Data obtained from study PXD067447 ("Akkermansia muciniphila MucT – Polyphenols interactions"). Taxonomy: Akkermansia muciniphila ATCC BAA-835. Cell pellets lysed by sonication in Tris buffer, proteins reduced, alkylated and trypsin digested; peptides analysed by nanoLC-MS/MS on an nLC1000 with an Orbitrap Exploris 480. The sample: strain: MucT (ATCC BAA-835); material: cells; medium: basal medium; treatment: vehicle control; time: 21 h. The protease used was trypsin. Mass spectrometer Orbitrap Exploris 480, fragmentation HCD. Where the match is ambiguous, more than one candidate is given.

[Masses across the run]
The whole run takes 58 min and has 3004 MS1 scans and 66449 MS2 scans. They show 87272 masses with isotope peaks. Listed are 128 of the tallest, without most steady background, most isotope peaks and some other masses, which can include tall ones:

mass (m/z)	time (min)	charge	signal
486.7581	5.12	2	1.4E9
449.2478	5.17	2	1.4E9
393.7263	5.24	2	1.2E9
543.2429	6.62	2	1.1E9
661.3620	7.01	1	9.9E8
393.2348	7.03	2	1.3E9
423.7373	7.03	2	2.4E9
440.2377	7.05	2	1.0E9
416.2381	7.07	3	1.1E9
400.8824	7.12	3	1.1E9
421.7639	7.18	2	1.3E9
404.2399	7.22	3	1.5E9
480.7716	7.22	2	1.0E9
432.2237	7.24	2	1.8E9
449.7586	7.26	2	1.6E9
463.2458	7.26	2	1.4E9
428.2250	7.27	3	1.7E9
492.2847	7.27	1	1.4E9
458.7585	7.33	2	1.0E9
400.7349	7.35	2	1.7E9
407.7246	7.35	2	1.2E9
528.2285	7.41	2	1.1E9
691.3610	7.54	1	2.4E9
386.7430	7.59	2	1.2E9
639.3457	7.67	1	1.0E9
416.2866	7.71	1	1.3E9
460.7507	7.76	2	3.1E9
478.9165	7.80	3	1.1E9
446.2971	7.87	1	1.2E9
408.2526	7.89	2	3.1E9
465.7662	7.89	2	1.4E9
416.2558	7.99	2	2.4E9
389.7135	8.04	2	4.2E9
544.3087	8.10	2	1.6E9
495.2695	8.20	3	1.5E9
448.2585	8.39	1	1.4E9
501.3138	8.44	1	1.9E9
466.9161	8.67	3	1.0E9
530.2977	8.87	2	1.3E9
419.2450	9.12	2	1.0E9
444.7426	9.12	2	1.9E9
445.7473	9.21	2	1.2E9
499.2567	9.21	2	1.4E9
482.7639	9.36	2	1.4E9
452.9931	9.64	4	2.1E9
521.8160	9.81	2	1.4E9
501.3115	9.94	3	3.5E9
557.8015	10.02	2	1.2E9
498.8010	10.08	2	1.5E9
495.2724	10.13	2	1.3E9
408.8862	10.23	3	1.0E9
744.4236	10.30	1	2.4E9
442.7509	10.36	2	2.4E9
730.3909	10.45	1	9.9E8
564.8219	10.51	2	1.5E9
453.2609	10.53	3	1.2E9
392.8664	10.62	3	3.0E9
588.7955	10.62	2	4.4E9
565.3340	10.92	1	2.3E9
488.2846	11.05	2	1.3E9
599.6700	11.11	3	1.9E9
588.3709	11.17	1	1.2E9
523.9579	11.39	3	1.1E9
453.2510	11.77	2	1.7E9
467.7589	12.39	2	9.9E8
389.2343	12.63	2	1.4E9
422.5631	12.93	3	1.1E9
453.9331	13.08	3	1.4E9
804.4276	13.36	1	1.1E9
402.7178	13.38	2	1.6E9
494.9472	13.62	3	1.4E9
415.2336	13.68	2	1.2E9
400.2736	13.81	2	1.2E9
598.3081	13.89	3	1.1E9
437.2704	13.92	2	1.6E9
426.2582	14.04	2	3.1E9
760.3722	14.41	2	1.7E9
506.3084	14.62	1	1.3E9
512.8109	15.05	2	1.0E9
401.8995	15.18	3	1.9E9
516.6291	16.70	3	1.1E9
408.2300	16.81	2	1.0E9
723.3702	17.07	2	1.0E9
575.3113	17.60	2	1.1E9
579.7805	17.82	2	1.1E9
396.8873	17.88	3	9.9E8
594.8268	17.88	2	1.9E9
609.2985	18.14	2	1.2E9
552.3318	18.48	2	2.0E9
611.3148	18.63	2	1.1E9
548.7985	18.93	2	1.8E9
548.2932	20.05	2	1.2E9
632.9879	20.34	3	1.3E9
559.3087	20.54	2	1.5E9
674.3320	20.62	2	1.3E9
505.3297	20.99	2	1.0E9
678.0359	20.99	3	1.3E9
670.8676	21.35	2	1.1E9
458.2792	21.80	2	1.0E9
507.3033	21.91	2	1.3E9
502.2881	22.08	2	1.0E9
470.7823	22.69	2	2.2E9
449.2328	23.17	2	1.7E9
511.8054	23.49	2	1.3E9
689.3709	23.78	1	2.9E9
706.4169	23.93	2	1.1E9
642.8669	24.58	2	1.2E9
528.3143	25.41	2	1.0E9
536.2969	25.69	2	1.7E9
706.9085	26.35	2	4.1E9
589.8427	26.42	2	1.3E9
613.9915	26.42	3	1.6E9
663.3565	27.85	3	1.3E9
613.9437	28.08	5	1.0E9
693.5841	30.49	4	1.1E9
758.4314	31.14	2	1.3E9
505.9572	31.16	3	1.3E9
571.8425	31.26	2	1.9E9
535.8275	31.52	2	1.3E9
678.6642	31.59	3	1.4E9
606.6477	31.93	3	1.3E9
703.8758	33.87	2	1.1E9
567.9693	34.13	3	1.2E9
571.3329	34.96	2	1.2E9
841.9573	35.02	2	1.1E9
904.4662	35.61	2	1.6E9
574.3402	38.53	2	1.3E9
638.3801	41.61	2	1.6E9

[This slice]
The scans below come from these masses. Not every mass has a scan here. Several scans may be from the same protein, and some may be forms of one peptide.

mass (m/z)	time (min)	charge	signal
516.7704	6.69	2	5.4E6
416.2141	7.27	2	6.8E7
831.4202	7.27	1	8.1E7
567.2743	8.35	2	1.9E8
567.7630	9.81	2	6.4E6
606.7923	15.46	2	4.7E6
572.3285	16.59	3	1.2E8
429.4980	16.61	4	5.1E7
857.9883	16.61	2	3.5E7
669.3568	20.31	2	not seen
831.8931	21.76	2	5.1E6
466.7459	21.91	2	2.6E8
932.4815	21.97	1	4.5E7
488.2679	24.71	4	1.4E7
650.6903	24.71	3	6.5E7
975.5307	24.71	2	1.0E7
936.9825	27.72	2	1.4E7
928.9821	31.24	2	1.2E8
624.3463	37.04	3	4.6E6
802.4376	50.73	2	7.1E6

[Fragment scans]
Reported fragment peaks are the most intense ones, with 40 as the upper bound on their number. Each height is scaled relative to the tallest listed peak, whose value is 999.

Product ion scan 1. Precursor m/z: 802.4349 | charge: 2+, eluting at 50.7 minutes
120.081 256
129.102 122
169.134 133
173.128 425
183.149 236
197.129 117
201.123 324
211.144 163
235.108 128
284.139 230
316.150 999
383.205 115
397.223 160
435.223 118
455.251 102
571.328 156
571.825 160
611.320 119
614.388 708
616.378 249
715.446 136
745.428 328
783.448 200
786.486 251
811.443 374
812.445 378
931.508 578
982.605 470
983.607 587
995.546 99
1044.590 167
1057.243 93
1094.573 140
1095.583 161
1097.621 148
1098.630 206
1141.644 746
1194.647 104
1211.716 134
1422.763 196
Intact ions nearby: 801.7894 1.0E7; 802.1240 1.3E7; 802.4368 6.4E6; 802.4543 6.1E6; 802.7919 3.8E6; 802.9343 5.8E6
Plausible peptides: {"SLDFPIWMPSALVK": "high"}
Ions assigned:
120.081 256 immonium F
129.102 122 y1-H2O
169.134 133 unassigned
173.128 425 a2
183.149 236 int PI-CO
197.129 117 unassigned
201.123 324 b2
211.144 163 int PI
235.108 128 unassigned
284.139 230 unassigned
316.150 999 b3
383.205 115 unassigned
397.223 160 int PIW
435.223 118 unassigned
455.251 102 unassigned
571.328 156 y10 2+
571.825 160 y10 2+ iso1
611.320 119 unassigned
614.388 708 y6
616.378 249 unassigned
715.446 136 unassigned
745.428 328 y7
783.448 200 unassigned
786.486 251 unassigned
811.443 374 unassigned
812.445 378 unassigned
931.508 578 y8
982.605 470 unassigned
983.607 587 unassigned
995.546 99 unassigned
1044.590 167 y9
1057.243 93 unassigned
1094.573 140 unassigned
1095.583 161 unassigned
1097.621 148 unassigned
1098.630 206 unassigned
1141.644 746 y10
1194.647 104 unassigned
1211.716 134 unassigned
1422.763 196 unassigned
Further peaks fit a co-eluting peptide: EANRLNIPWVLDPVAVGALSLR, charge 3, m/z 801.79; its peaks: y6 616.378, y7 715.446, y8 786.486, b7 811.443, y10 982.605, b9 1094.573

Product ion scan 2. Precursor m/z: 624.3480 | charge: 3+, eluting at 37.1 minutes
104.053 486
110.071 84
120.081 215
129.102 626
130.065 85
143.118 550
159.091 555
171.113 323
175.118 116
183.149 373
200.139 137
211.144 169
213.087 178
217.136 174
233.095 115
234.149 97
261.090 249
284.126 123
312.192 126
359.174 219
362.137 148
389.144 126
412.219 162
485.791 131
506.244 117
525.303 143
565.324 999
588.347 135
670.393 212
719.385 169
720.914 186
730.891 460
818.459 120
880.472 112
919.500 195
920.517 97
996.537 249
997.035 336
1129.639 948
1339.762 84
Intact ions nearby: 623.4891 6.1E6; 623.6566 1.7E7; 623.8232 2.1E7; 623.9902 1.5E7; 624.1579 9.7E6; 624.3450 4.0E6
Plausible peptides: {"AVMETPIPLTVMGKLDR": "fairly high"}
Ions assigned:
104.053 486 immonium M
110.071 84 unassigned
120.081 215 unassigned
129.102 626 unassigned
130.065 85 unassigned
143.118 550 a2
159.091 555 unassigned
171.113 323 b2
175.118 116 y1
183.149 373 int PI-CO
200.139 137 unassigned
211.144 169 int PI
213.087 178 unassigned
217.136 174 unassigned
233.095 115 int ME-CO
234.149 97 unassigned
261.090 249 int ME
284.126 123 unassigned
312.192 126 int TPI
359.174 219 unassigned
362.137 148 int MET
389.144 126 unassigned
412.219 162 unassigned
485.791 131 unassigned
506.244 117 unassigned
525.303 143 unassigned
565.324 999 y10 2+
588.347 135 y5
670.393 212 y12 2+
719.385 169 y6
720.914 186 y13 2+
730.891 460 unassigned
818.459 120 y7
880.472 112 unassigned
919.500 195 y8
920.517 97 unassigned
996.537 249 unassigned
997.035 336 unassigned
1129.639 948 y10
1339.762 84 y12

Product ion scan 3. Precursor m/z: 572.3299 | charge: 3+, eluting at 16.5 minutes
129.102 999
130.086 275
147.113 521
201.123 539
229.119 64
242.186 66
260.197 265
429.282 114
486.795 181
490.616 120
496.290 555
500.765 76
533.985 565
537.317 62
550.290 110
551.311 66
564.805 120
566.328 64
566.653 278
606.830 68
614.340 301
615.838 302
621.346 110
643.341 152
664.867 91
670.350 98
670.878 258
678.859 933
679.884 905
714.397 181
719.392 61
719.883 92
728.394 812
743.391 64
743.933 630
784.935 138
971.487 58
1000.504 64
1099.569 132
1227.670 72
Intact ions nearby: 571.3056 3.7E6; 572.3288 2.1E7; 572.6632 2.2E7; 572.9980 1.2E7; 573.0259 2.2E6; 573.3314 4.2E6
Plausible peptides: {"DIKKEEDRASLAVIK": "high"}
Ions assigned:
129.102 999 y1-H2O
130.086 275 y1-NH3
147.113 521 y1
201.123 539 a2
229.119 64 b2
242.186 66 y2-H2O
260.197 265 y2
429.282 114 y8 2+
486.795 181 y9 2+
490.616 120 unassigned
496.290 555 y13 3+
500.765 76 unassigned
533.985 565 y14 3+
537.317 62 unassigned
550.290 110 unassigned
551.311 66 y10 2+
564.805 120 unassigned
566.328 64 p-H2O 3+
566.653 278 p-NH3 3+
606.830 68 y11-H2O 2+
614.340 301 unassigned
615.838 302 y11 2+
621.346 110 unassigned
643.341 152 b11 2+
664.867 91 unassigned
670.350 98 b12-NH3 2+
670.878 258 y12-H2O 2+
678.859 933 b12 2+
679.884 905 y12 2+
714.397 181 unassigned
719.392 61 b13-H2O 2+
719.883 92 b13-NH3 2+
728.394 812 b13 2+
743.391 64 b6
743.933 630 y13 2+
784.935 138 b14 2+
971.487 58 unassigned
1000.504 64 unassigned
1099.569 132 unassigned
1227.670 72 unassigned

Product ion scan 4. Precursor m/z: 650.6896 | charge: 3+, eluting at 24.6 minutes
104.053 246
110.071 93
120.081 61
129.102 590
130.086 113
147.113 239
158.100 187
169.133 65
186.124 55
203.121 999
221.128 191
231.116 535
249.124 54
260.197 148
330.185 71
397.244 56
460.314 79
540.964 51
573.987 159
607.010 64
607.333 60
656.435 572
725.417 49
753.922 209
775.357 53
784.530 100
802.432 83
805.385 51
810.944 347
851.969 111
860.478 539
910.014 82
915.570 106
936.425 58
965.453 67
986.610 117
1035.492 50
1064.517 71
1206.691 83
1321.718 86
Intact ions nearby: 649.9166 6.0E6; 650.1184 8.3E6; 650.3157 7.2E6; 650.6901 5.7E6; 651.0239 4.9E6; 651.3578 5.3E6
Plausible peptides: {"MVVNGKDGYAMKPVSILK": "high"}
Ions assigned:
104.053 246 immonium M
110.071 93 unassigned
120.081 61 unassigned
129.102 590 y1-H2O
130.086 113 y1-NH3
147.113 239 y1
158.100 187 unassigned
169.133 65 unassigned
186.124 55 int GK
203.121 999 a2
221.128 191 unassigned
231.116 535 b2
249.124 54 unassigned
260.197 148 y2
330.185 71 b3
397.244 56 int PVSI
460.314 79 y4
540.964 51 y15 3+
573.987 159 y16 3+
607.010 64 y17 3+
607.333 60 unassigned
656.435 572 y6
725.417 49 y13 2+
753.922 209 y14 2+
775.357 53 unassigned
784.530 100 y7
802.432 83 y15-NH3 2+
805.385 51 unassigned
810.944 347 y15 2+
851.969 111 y16-NH3 2+
860.478 539 y16 2+
910.014 82 y17 2+
915.570 106 y8
936.425 58 unassigned
965.453 67 unassigned
986.610 117 y9
1035.492 50 b10
1064.517 71 unassigned
1206.691 83 y11
1321.718 86 y12

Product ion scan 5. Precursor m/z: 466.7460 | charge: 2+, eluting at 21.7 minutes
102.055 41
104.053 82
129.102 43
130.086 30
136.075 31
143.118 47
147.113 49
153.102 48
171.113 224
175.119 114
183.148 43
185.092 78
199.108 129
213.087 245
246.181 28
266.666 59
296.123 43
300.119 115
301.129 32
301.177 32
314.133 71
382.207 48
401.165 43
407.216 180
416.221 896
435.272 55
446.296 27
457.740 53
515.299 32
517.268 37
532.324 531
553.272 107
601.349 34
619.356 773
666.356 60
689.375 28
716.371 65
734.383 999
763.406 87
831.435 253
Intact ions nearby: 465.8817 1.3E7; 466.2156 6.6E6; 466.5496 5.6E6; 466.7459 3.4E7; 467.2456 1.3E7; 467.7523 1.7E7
Plausible peptides: {"TPDSPFIR": "high"}
Ions assigned:
102.055 41 unassigned
104.053 82 unassigned
129.102 43 unassigned
130.086 30 unassigned
136.075 31 unassigned
143.118 47 unassigned
147.113 49 unassigned
153.102 48 unassigned
171.113 224 a2
175.119 114 y1
183.148 43 unassigned
185.092 78 int SP
199.108 129 b2
213.087 245 int PD
246.181 28 unassigned
266.666 59 y4 2+
296.123 43 b3-H2O
300.119 115 int PDS
301.129 32 unassigned
301.177 32 y5-H2O 2+
314.133 71 b3
382.207 48 unassigned
401.165 43 b4
407.216 180 y7-H2O 2+
416.221 896 y7 2+
435.272 55 y3
446.296 27 unassigned
457.740 53 p-H2O 2+
515.299 32 y4-NH3
517.268 37 unassigned
532.324 531 y4
553.272 107 unassigned
601.349 34 y5-H2O
619.356 773 y5
666.356 60 unassigned
689.375 28 unassigned
716.371 65 y6-H2O
734.383 999 y6
763.406 87 unassigned
831.435 253 y7

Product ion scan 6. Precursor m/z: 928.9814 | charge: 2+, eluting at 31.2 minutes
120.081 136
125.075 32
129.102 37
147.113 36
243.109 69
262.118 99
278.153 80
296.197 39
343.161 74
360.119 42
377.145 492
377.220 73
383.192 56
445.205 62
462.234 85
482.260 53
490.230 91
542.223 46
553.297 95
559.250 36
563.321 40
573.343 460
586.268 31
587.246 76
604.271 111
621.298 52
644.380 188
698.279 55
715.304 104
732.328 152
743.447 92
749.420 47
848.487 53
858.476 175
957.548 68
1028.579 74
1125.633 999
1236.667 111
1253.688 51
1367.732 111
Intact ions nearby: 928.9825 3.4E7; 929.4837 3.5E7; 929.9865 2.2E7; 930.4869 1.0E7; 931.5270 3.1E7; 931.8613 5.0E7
Plausible peptides: {"FNDLNQPAVDVAPVVMK": "high"}
Ions assigned:
120.081 136 immonium F
125.075 32 unassigned
129.102 37 y1-H2O
147.113 36 y1
243.109 69 int NQ
262.118 99 b2
278.153 80 y2
296.197 39 int PVV
343.161 74 int NDL
360.119 42 b3-NH3
377.145 492 b3
377.220 73 y3
383.192 56 int PAVD
445.205 62 unassigned
462.234 85 a4
482.260 53 int PAVDV
490.230 91 b4
542.223 46 unassigned
553.297 95 int PAVDVA
559.250 36 unassigned
563.321 40 y11 2+
573.343 460 y5
586.268 31 unassigned
587.246 76 b5-NH3
604.271 111 b5
621.298 52 unassigned
644.380 188 y6
698.279 55 unassigned
715.304 104 b6-NH3
732.328 152 b6
743.447 92 y7
749.420 47 unassigned
848.487 53 unassigned
858.476 175 y8
957.548 68 y9
1028.579 74 y10
1125.633 999 y11
1236.667 111 y12-NH3
1253.688 51 y12
1367.732 111 y13

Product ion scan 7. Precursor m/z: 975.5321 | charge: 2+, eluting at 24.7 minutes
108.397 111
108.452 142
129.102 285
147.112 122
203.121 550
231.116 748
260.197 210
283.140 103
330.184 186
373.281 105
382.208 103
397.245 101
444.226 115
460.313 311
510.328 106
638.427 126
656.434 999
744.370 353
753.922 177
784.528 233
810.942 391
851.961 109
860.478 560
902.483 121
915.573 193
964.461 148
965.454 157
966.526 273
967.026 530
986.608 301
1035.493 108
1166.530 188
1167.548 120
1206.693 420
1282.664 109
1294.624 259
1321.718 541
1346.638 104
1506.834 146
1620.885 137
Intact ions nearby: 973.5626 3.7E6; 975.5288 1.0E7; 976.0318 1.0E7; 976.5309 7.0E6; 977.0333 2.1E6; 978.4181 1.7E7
Same neutral mass as scan 4, at another charge and at about the same time. The peaks in common include that scan's y7, y8, y9, y11, y12, y14 2+, y15 2+ and y16 2+.
Plausible peptides: {"MVVNGKDGYAMKPVSILK": "high"}
Ions assigned:
108.397 111 unassigned
108.452 142 unassigned
129.102 285 y1-H2O
147.112 122 y1
203.121 550 a2
231.116 748 b2
260.197 210 y2
283.140 103 unassigned
330.184 186 b3
373.281 105 y3
382.208 103 unassigned
397.245 101 int PVSI
444.226 115 b4
460.313 311 y4
510.328 106 int PVSIL
638.427 126 y6-H2O
656.434 999 y6
744.370 353 b7
753.922 177 y14 2+
784.528 233 y7
810.942 391 y15 2+
851.961 109 y16-NH3 2+
860.478 560 y16 2+
902.483 121 b17 2+
915.573 193 y8
964.461 148 b9
965.454 157 unassigned
966.526 273 p-H2O 2+
967.026 530 p-NH3 2+
986.608 301 y9
1035.493 108 b10
1166.530 188 b11
1167.548 120 unassigned
1206.693 420 y11
1282.664 109 unassigned
1294.624 259 b12
1321.718 541 y12
1346.638 104 unassigned
1506.834 146 y14
1620.885 137 y15

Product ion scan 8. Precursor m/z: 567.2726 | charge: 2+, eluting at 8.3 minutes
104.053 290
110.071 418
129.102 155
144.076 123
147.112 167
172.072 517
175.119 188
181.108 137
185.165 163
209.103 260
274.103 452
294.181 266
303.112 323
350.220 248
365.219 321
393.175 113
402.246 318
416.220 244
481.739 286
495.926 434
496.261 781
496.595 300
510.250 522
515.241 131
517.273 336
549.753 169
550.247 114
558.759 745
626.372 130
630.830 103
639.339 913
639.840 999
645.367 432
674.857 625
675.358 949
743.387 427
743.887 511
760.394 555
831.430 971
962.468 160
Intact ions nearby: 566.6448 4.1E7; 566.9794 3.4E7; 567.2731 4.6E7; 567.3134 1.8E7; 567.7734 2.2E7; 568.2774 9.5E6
Plausible peptides: {"NGMADKDINR": "high"}
Ions assigned:
104.053 290 immonium M
110.071 418 unassigned
129.102 155 unassigned
144.076 123 a2
147.112 167 unassigned
172.072 517 b2
175.119 188 y1
181.108 137 unassigned
185.165 163 unassigned
209.103 260 unassigned
274.103 452 unassigned
294.181 266 unassigned
303.112 323 b3
350.220 248 unassigned
365.219 321 unassigned
393.175 113 unassigned
402.246 318 y3
416.220 244 y7 2+
481.739 286 y8 2+
495.926 434 unassigned
496.261 781 unassigned
496.595 300 unassigned
510.250 522 y9 2+
515.241 131 unassigned
517.273 336 y4
549.753 169 unassigned
550.247 114 unassigned
558.759 745 p-NH3 2+
626.372 130 unassigned
630.830 103 unassigned
639.339 913 unassigned
639.840 999 unassigned
645.367 432 y5
674.857 625 unassigned
675.358 949 unassigned
743.387 427 unassigned
743.887 511 unassigned
760.394 555 y6
831.430 971 y7
962.468 160 y8

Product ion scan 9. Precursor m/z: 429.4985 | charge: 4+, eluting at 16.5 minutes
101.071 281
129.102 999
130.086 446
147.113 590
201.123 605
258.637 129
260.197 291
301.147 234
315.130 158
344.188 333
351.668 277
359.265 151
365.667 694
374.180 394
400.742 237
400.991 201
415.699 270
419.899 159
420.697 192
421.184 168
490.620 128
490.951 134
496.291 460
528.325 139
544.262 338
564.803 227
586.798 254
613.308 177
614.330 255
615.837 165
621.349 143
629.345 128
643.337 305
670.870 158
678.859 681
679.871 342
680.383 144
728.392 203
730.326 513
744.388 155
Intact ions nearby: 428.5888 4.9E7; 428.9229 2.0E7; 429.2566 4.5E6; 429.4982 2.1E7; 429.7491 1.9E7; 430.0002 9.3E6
Same neutral mass as scan 3, at another charge and at about the same time. The peaks in common include scan 3's b11 2+, b12 2+, b13 2+, y1, y2, y11 2+ and y13 3+.
Plausible peptides: {"DIKKEEDRASLAVIK": "high"}
Ions assigned:
101.071 281 unassigned
129.102 999 y1-H2O
130.086 446 y1-NH3
147.113 590 y1
201.123 605 a2
258.637 129 unassigned
260.197 291 y2
301.147 234 unassigned
315.130 158 unassigned
344.188 333 unassigned
351.668 277 unassigned
359.265 151 y3
365.667 694 unassigned
374.180 394 unassigned
400.742 237 y14 4+
400.991 201 y14 4+ iso1
415.699 270 unassigned
419.899 159 unassigned
420.697 192 unassigned
421.184 168 unassigned
490.620 128 unassigned
490.951 134 unassigned
496.291 460 y13 3+
528.325 139 unassigned
544.262 338 unassigned
564.803 227 unassigned
586.798 254 b10 2+
613.308 177 unassigned
614.330 255 unassigned
615.837 165 y11 2+
621.349 143 unassigned
629.345 128 unassigned
643.337 305 b11 2+
670.870 158 unassigned
678.859 681 b12 2+
679.871 342 unassigned
680.383 144 unassigned
728.392 203 b13 2+
730.326 513 unassigned
744.388 155 unassigned

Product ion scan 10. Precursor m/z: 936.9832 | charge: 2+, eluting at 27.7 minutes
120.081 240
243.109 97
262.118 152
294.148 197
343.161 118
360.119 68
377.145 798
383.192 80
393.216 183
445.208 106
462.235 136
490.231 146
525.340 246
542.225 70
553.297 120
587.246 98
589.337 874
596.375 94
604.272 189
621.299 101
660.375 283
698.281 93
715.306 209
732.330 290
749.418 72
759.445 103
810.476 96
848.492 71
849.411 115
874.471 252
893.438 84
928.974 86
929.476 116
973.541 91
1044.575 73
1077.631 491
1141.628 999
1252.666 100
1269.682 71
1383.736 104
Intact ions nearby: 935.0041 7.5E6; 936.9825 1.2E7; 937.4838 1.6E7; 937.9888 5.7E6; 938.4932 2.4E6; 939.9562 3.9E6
Relative to scan 6, the neutral mass is about 16.00 Da heavier. Shared peaks include that scan's b2, b3, b4, b5 and b6. Moved by the same mass: that scan's y3 to 393.216, y5 to 589.337, y6 to 660.375, y7 to 759.445, y8 to 874.471.
Plausible peptides: {"FNDLNQPAVDVAPVVM[+15.9949]K": "high"}
Ions assigned:
120.081 240 immonium F
243.109 97 int NQ
262.118 152 b2
294.148 197 y2
343.161 118 int NDL
360.119 68 b3-NH3
377.145 798 b3
383.192 80 int PAVD
393.216 183 y3
445.208 106 unassigned
462.235 136 a4
490.231 146 b4
525.340 246 y5-CH4SO
542.225 70 unassigned
553.297 120 int PAVDVA
587.246 98 b5-NH3
589.337 874 y5
596.375 94 y6-CH4SO
604.272 189 b5
621.299 101 unassigned
660.375 283 y6
698.281 93 unassigned
715.306 209 b6-NH3
732.330 290 b6
749.418 72 unassigned
759.445 103 y7
810.476 96 y8-CH4SO
848.492 71 unassigned
849.411 115 unassigned
874.471 252 y8
893.438 84 unassigned
928.974 86 unassigned
929.476 116 unassigned
973.541 91 y9
1044.575 73 y10
1077.631 491 y11-CH4SO
1141.628 999 y11
1252.666 100 y12-NH3
1269.682 71 y12
1383.736 104 y13

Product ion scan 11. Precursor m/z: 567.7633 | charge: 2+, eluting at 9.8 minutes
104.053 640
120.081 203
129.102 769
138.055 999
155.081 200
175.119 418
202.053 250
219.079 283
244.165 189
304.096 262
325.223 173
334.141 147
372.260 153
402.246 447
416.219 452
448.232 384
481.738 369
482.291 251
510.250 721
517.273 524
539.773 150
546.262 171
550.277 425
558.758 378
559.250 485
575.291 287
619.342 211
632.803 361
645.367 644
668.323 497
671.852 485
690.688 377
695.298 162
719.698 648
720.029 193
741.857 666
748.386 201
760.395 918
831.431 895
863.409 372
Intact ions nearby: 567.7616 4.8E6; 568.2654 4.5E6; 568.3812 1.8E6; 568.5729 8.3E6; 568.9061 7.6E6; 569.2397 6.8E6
Compared with scan 8, the neutral mass is about 0.98 Da heavier. The peaks in common include that scan's y3, y4, y5, y6, y7, y7 2+, y8 2+ and y9 2+. Moved by the same mass: that scan's b3 to 304.096.
Plausible peptides: {"N[+0.9840]GMADKDINR": "high"}
Ions assigned:
104.053 640 immonium M
120.081 203 unassigned
129.102 769 unassigned
138.055 999 unassigned
155.081 200 unassigned
175.119 418 y1
202.053 250 unassigned
219.079 283 unassigned
244.165 189 unassigned
304.096 262 b3
325.223 173 unassigned
334.141 147 unassigned
372.260 153 unassigned
402.246 447 y3
416.219 452 y7 2+
448.232 384 unassigned
481.738 369 y8 2+
482.291 251 unassigned
510.250 721 y9 2+
517.273 524 y4
539.773 150 unassigned
546.262 171 unassigned
550.277 425 unassigned
558.758 378 p-H2O 2+
559.250 485 p-NH3 2+
575.291 287 unassigned
619.342 211 unassigned
632.803 361 unassigned
645.367 644 y5
668.323 497 unassigned
671.852 485 unassigned
690.688 377 unassigned
695.298 162 unassigned
719.698 648 unassigned
720.029 193 unassigned
741.857 666 unassigned
748.386 201 unassigned
760.395 918 y6
831.431 895 y7
863.409 372 unassigned

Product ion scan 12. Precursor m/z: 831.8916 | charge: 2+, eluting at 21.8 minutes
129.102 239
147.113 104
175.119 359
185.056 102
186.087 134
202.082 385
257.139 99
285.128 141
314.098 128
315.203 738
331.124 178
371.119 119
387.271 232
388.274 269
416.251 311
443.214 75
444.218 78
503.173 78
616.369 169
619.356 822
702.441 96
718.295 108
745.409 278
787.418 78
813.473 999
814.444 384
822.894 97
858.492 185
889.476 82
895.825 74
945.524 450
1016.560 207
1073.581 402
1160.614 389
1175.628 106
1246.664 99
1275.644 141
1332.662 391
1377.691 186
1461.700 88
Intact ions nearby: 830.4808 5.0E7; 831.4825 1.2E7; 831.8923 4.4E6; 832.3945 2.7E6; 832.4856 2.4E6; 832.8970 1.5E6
Plausible peptides: {"SNEGDSGASIESLTPAK": "high"}
Ions assigned:
129.102 239 y1-H2O
147.113 104 y1
175.119 359 unassigned
185.056 102 b2-NH3
186.087 134 unassigned
202.082 385 b2
257.139 99 unassigned
285.128 141 unassigned
314.098 128 b3-NH3
315.203 738 y3
331.124 178 b3
371.119 119 b4-NH3
387.271 232 unassigned
388.274 269 unassigned
416.251 311 y4
443.214 75 unassigned
444.218 78 unassigned
503.173 78 b5
616.369 169 y6
619.356 822 unassigned
702.441 96 unassigned
718.295 108 unassigned
745.409 278 y7
787.418 78 unassigned
813.473 999 unassigned
814.444 384 unassigned
822.894 97 p-H2O 2+
858.492 185 y8
889.476 82 unassigned
895.825 74 unassigned
945.524 450 y9
1016.560 207 y10
1073.581 402 y11
1160.614 389 y12
1175.628 106 unassigned
1246.664 99 unassigned
1275.644 141 y13
1332.662 391 y14
1377.691 186 unassigned
1461.700 88 y15

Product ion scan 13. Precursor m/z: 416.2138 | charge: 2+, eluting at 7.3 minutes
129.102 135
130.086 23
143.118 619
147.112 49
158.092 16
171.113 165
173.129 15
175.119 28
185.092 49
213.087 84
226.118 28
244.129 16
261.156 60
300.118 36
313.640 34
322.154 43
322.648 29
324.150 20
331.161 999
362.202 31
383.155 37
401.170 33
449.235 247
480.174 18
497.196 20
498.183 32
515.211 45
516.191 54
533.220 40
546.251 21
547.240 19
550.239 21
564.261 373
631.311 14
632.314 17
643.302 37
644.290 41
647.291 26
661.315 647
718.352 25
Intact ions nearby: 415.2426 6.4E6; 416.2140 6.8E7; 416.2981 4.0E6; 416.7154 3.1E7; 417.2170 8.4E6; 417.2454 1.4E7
Plausible peptides: {"AVPDSTNK": "high"}
Ions assigned:
129.102 135 y1-H2O
130.086 23 y1-NH3
143.118 619 a2
147.112 49 y1
158.092 16 unassigned
171.113 165 b2
173.129 15 unassigned
175.119 28 unassigned
185.092 49 int PD-CO
213.087 84 int PD
226.118 28 unassigned
244.129 16 y2-NH3
261.156 60 y2
300.118 36 int PDS
313.640 34 unassigned
322.154 43 y6-H2O 2+
322.648 29 y6-NH3 2+
324.150 20 unassigned
331.161 999 y6 2+
362.202 31 y3
383.155 37 unassigned
401.170 33 unassigned
449.235 247 y4
480.174 18 unassigned
497.196 20 unassigned
498.183 32 unassigned
515.211 45 int PDSTN
516.191 54 unassigned
533.220 40 unassigned
546.251 21 y5-H2O
547.240 19 y5-NH3
550.239 21 unassigned
564.261 373 y5
631.311 14 unassigned
632.314 17 unassigned
643.302 37 y6-H2O
644.290 41 y6-NH3
647.291 26 unassigned
661.315 647 y6
718.352 25 unassigned

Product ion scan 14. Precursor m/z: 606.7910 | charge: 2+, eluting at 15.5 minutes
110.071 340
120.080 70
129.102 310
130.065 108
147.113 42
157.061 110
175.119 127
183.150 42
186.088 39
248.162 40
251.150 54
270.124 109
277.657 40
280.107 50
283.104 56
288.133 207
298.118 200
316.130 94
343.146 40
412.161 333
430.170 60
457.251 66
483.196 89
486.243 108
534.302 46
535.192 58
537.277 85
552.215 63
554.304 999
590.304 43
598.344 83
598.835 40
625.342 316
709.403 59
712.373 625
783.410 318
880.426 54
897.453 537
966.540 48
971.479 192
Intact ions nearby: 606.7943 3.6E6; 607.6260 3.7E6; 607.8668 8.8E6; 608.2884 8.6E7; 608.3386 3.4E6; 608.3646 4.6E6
Plausible peptides: {"EWNASAPGPQR": "high"}
Ions assigned:
110.071 340 unassigned
120.080 70 unassigned
129.102 310 unassigned
130.065 108 unassigned
147.113 42 unassigned
157.061 110 unassigned
175.119 127 y1
183.150 42 unassigned
186.088 39 int NA
248.162 40 unassigned
251.150 54 unassigned
270.124 109 unassigned
277.657 40 y5 2+
280.107 50 unassigned
283.104 56 unassigned
288.133 207 a2
298.118 200 b2-H2O
316.130 94 b2
343.146 40 unassigned
412.161 333 b3-H2O
430.170 60 b3
457.251 66 y4
483.196 89 b4-H2O
486.243 108 unassigned
534.302 46 unassigned
535.192 58 unassigned
537.277 85 y5-NH3
552.215 63 unassigned
554.304 999 y5
590.304 43 unassigned
598.344 83 unassigned
598.835 40 unassigned
625.342 316 y6
709.403 59 unassigned
712.373 625 y7
783.410 318 y8
880.426 54 y9-NH3
897.453 537 y9
966.540 48 unassigned
971.479 192 unassigned

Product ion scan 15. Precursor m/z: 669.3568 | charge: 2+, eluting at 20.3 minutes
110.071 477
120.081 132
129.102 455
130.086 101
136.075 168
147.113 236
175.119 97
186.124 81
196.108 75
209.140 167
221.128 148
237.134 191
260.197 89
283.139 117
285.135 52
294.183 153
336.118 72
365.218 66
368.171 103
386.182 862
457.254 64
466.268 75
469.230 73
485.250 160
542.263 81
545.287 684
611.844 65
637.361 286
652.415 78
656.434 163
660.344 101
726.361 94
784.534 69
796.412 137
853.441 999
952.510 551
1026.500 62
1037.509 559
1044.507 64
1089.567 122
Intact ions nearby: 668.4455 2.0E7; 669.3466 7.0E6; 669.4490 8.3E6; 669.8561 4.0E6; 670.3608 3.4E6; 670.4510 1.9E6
Relative to scan 4, the neutral mass is about 612.35 Da lighter. The peaks in common include that scan's y1, y2, y6 and y7.
Plausible peptides: {"DGYAM[+15.9949]KPVSILK": "fairly high"}
Ions assigned:
110.071 477 unassigned
120.081 132 unassigned
129.102 455 y1-H2O
130.086 101 y1-NH3
136.075 168 immonium Y
147.113 236 y1
175.119 97 unassigned
186.124 81 unassigned
196.108 75 unassigned
209.140 167 unassigned
221.128 148 unassigned
237.134 191 unassigned
260.197 89 y2
283.139 117 unassigned
285.135 52 unassigned
294.183 153 unassigned
336.118 72 b3
365.218 66 unassigned
368.171 103 unassigned
386.182 862 unassigned
457.254 64 unassigned
466.268 75 unassigned
469.230 73 unassigned
485.250 160 unassigned
542.263 81 unassigned
545.287 684 unassigned
611.844 65 y11 2+
637.361 286 p-CH4SO 2+
652.415 78 unassigned
656.434 163 y6
660.344 101 unassigned
726.361 94 unassigned
784.534 69 y7
796.412 137 unassigned
853.441 999 unassigned
952.510 551 unassigned
1026.500 62 unassigned
1037.509 559 unassigned
1044.507 64 unassigned
1089.567 122 unassigned

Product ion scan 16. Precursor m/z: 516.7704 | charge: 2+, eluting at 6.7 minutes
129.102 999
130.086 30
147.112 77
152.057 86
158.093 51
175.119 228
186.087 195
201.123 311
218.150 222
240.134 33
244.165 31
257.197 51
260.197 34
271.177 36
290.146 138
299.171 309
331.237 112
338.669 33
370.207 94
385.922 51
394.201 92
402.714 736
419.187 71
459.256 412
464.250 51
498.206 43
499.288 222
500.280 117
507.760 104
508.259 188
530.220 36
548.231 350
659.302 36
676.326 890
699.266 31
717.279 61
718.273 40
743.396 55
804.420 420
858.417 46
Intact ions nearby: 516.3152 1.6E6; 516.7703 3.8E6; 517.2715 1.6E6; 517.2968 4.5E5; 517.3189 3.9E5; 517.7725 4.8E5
Relative to scan 3, this peptide measures about 682.44 Da lighter. The peaks in common include scan 3's b6. Moved by the same mass, divided by the ion's charge: scan 3's y12 2+ to 338.669 (y5 2+ here), y13 2+ to 402.714 (y6 2+ here).
Plausible peptides: {"DIKKEEDR": "high"}
Ions assigned:
129.102 999 unassigned
130.086 30 unassigned
147.112 77 unassigned
152.057 86 unassigned
158.093 51 y1-NH3
175.119 228 y1
186.087 195 unassigned
201.123 311 a2
218.150 222 unassigned
240.134 33 unassigned
244.165 31 unassigned
257.197 51 int KK
260.197 34 unassigned
271.177 36 unassigned
290.146 138 y2
299.171 309 unassigned
331.237 112 unassigned
338.669 33 y5 2+
370.207 94 unassigned
385.922 51 unassigned
394.201 92 y6-NH3 2+
402.714 736 y6 2+
419.187 71 y3
459.256 412 y7 2+
464.250 51 unassigned
498.206 43 unassigned
499.288 222 unassigned
500.280 117 unassigned
507.760 104 p-H2O 2+
508.259 188 p-NH3 2+
530.220 36 y4-H2O
548.231 350 y4
659.302 36 y5-NH3
676.326 890 y5
699.266 31 unassigned
717.279 61 unassigned
718.273 40 unassigned
743.396 55 b6
804.420 420 y6
858.417 46 b7

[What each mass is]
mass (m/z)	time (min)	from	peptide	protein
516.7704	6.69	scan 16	DIKKEEDR	General substrate transporter (B2UNE5)
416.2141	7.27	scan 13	AVPDSTNK	General substrate transporter (B2UNE5)
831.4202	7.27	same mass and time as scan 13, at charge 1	AVPDSTNK	General substrate transporter (B2UNE5)
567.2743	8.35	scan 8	NGMADKDINR	General substrate transporter (B2UNE5)
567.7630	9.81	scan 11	N[+0.9840]GMADKDINR	General substrate transporter (B2UNE5)
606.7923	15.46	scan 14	EWNASAPGPQR	Acyl-CoA synthetase (AMP-forming)/AMP-acid ligase II-like protein (B2UPU0)
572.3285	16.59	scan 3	DIKKEEDRASLAVIK	General substrate transporter (B2UNE5)
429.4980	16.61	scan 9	DIKKEEDRASLAVIK	General substrate transporter (B2UNE5)
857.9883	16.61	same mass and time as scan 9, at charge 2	DIKKEEDRASLAVIK	General substrate transporter (B2UNE5)
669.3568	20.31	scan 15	DGYAM[+15.9949]KPVSILK	General substrate transporter (B2UNE5)
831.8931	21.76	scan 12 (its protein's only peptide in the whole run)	SNEGDSGASIESLTPAK	uppP (rests on one peptide)
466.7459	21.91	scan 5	TPDSPFIR	General substrate transporter (B2UNE5)
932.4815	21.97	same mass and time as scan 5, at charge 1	TPDSPFIR	General substrate transporter (B2UNE5)
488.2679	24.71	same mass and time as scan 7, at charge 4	MVVNGKDGYAMKPVSILK	General substrate transporter (B2UNE5)
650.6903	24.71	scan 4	MVVNGKDGYAMKPVSILK	General substrate transporter (B2UNE5)
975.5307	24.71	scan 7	MVVNGKDGYAMKPVSILK	General substrate transporter (B2UNE5)
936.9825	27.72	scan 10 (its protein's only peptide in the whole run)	FNDLNQPAVDVAPVVM[+15.9949]K	Uncharacterized protein (B2UQ52) (rests on one peptide)
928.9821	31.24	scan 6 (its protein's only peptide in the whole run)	FNDLNQPAVDVAPVVMK	Uncharacterized protein (B2UQ52) (rests on one peptide)
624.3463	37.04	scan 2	AVMETPIPLTVMGKLDR	Acyl-CoA synthetase (AMP-forming)/AMP-acid ligase II-like protein (B2UPU0)
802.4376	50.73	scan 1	SLDFPIWMPSALVK	ABC transporter permease (B2URA7)

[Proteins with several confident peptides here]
- Scans 2 and 14: 2 peptides of Acyl-CoA synthetase (AMP-forming)/AMP-acid ligase II-like protein (Amuc_2161, B2UPU0). These scans cover residues 329-339 and 342-358 of its 376 residues.
- Scans 3, 4, 5, 7, 8, 9, 11, 13, 15 and 16: 7 peptides of General substrate transporter (Amuc_0419, B2UNE5). These scans cover residues 415-422, 428-437 and 478-518 of its 653 residues.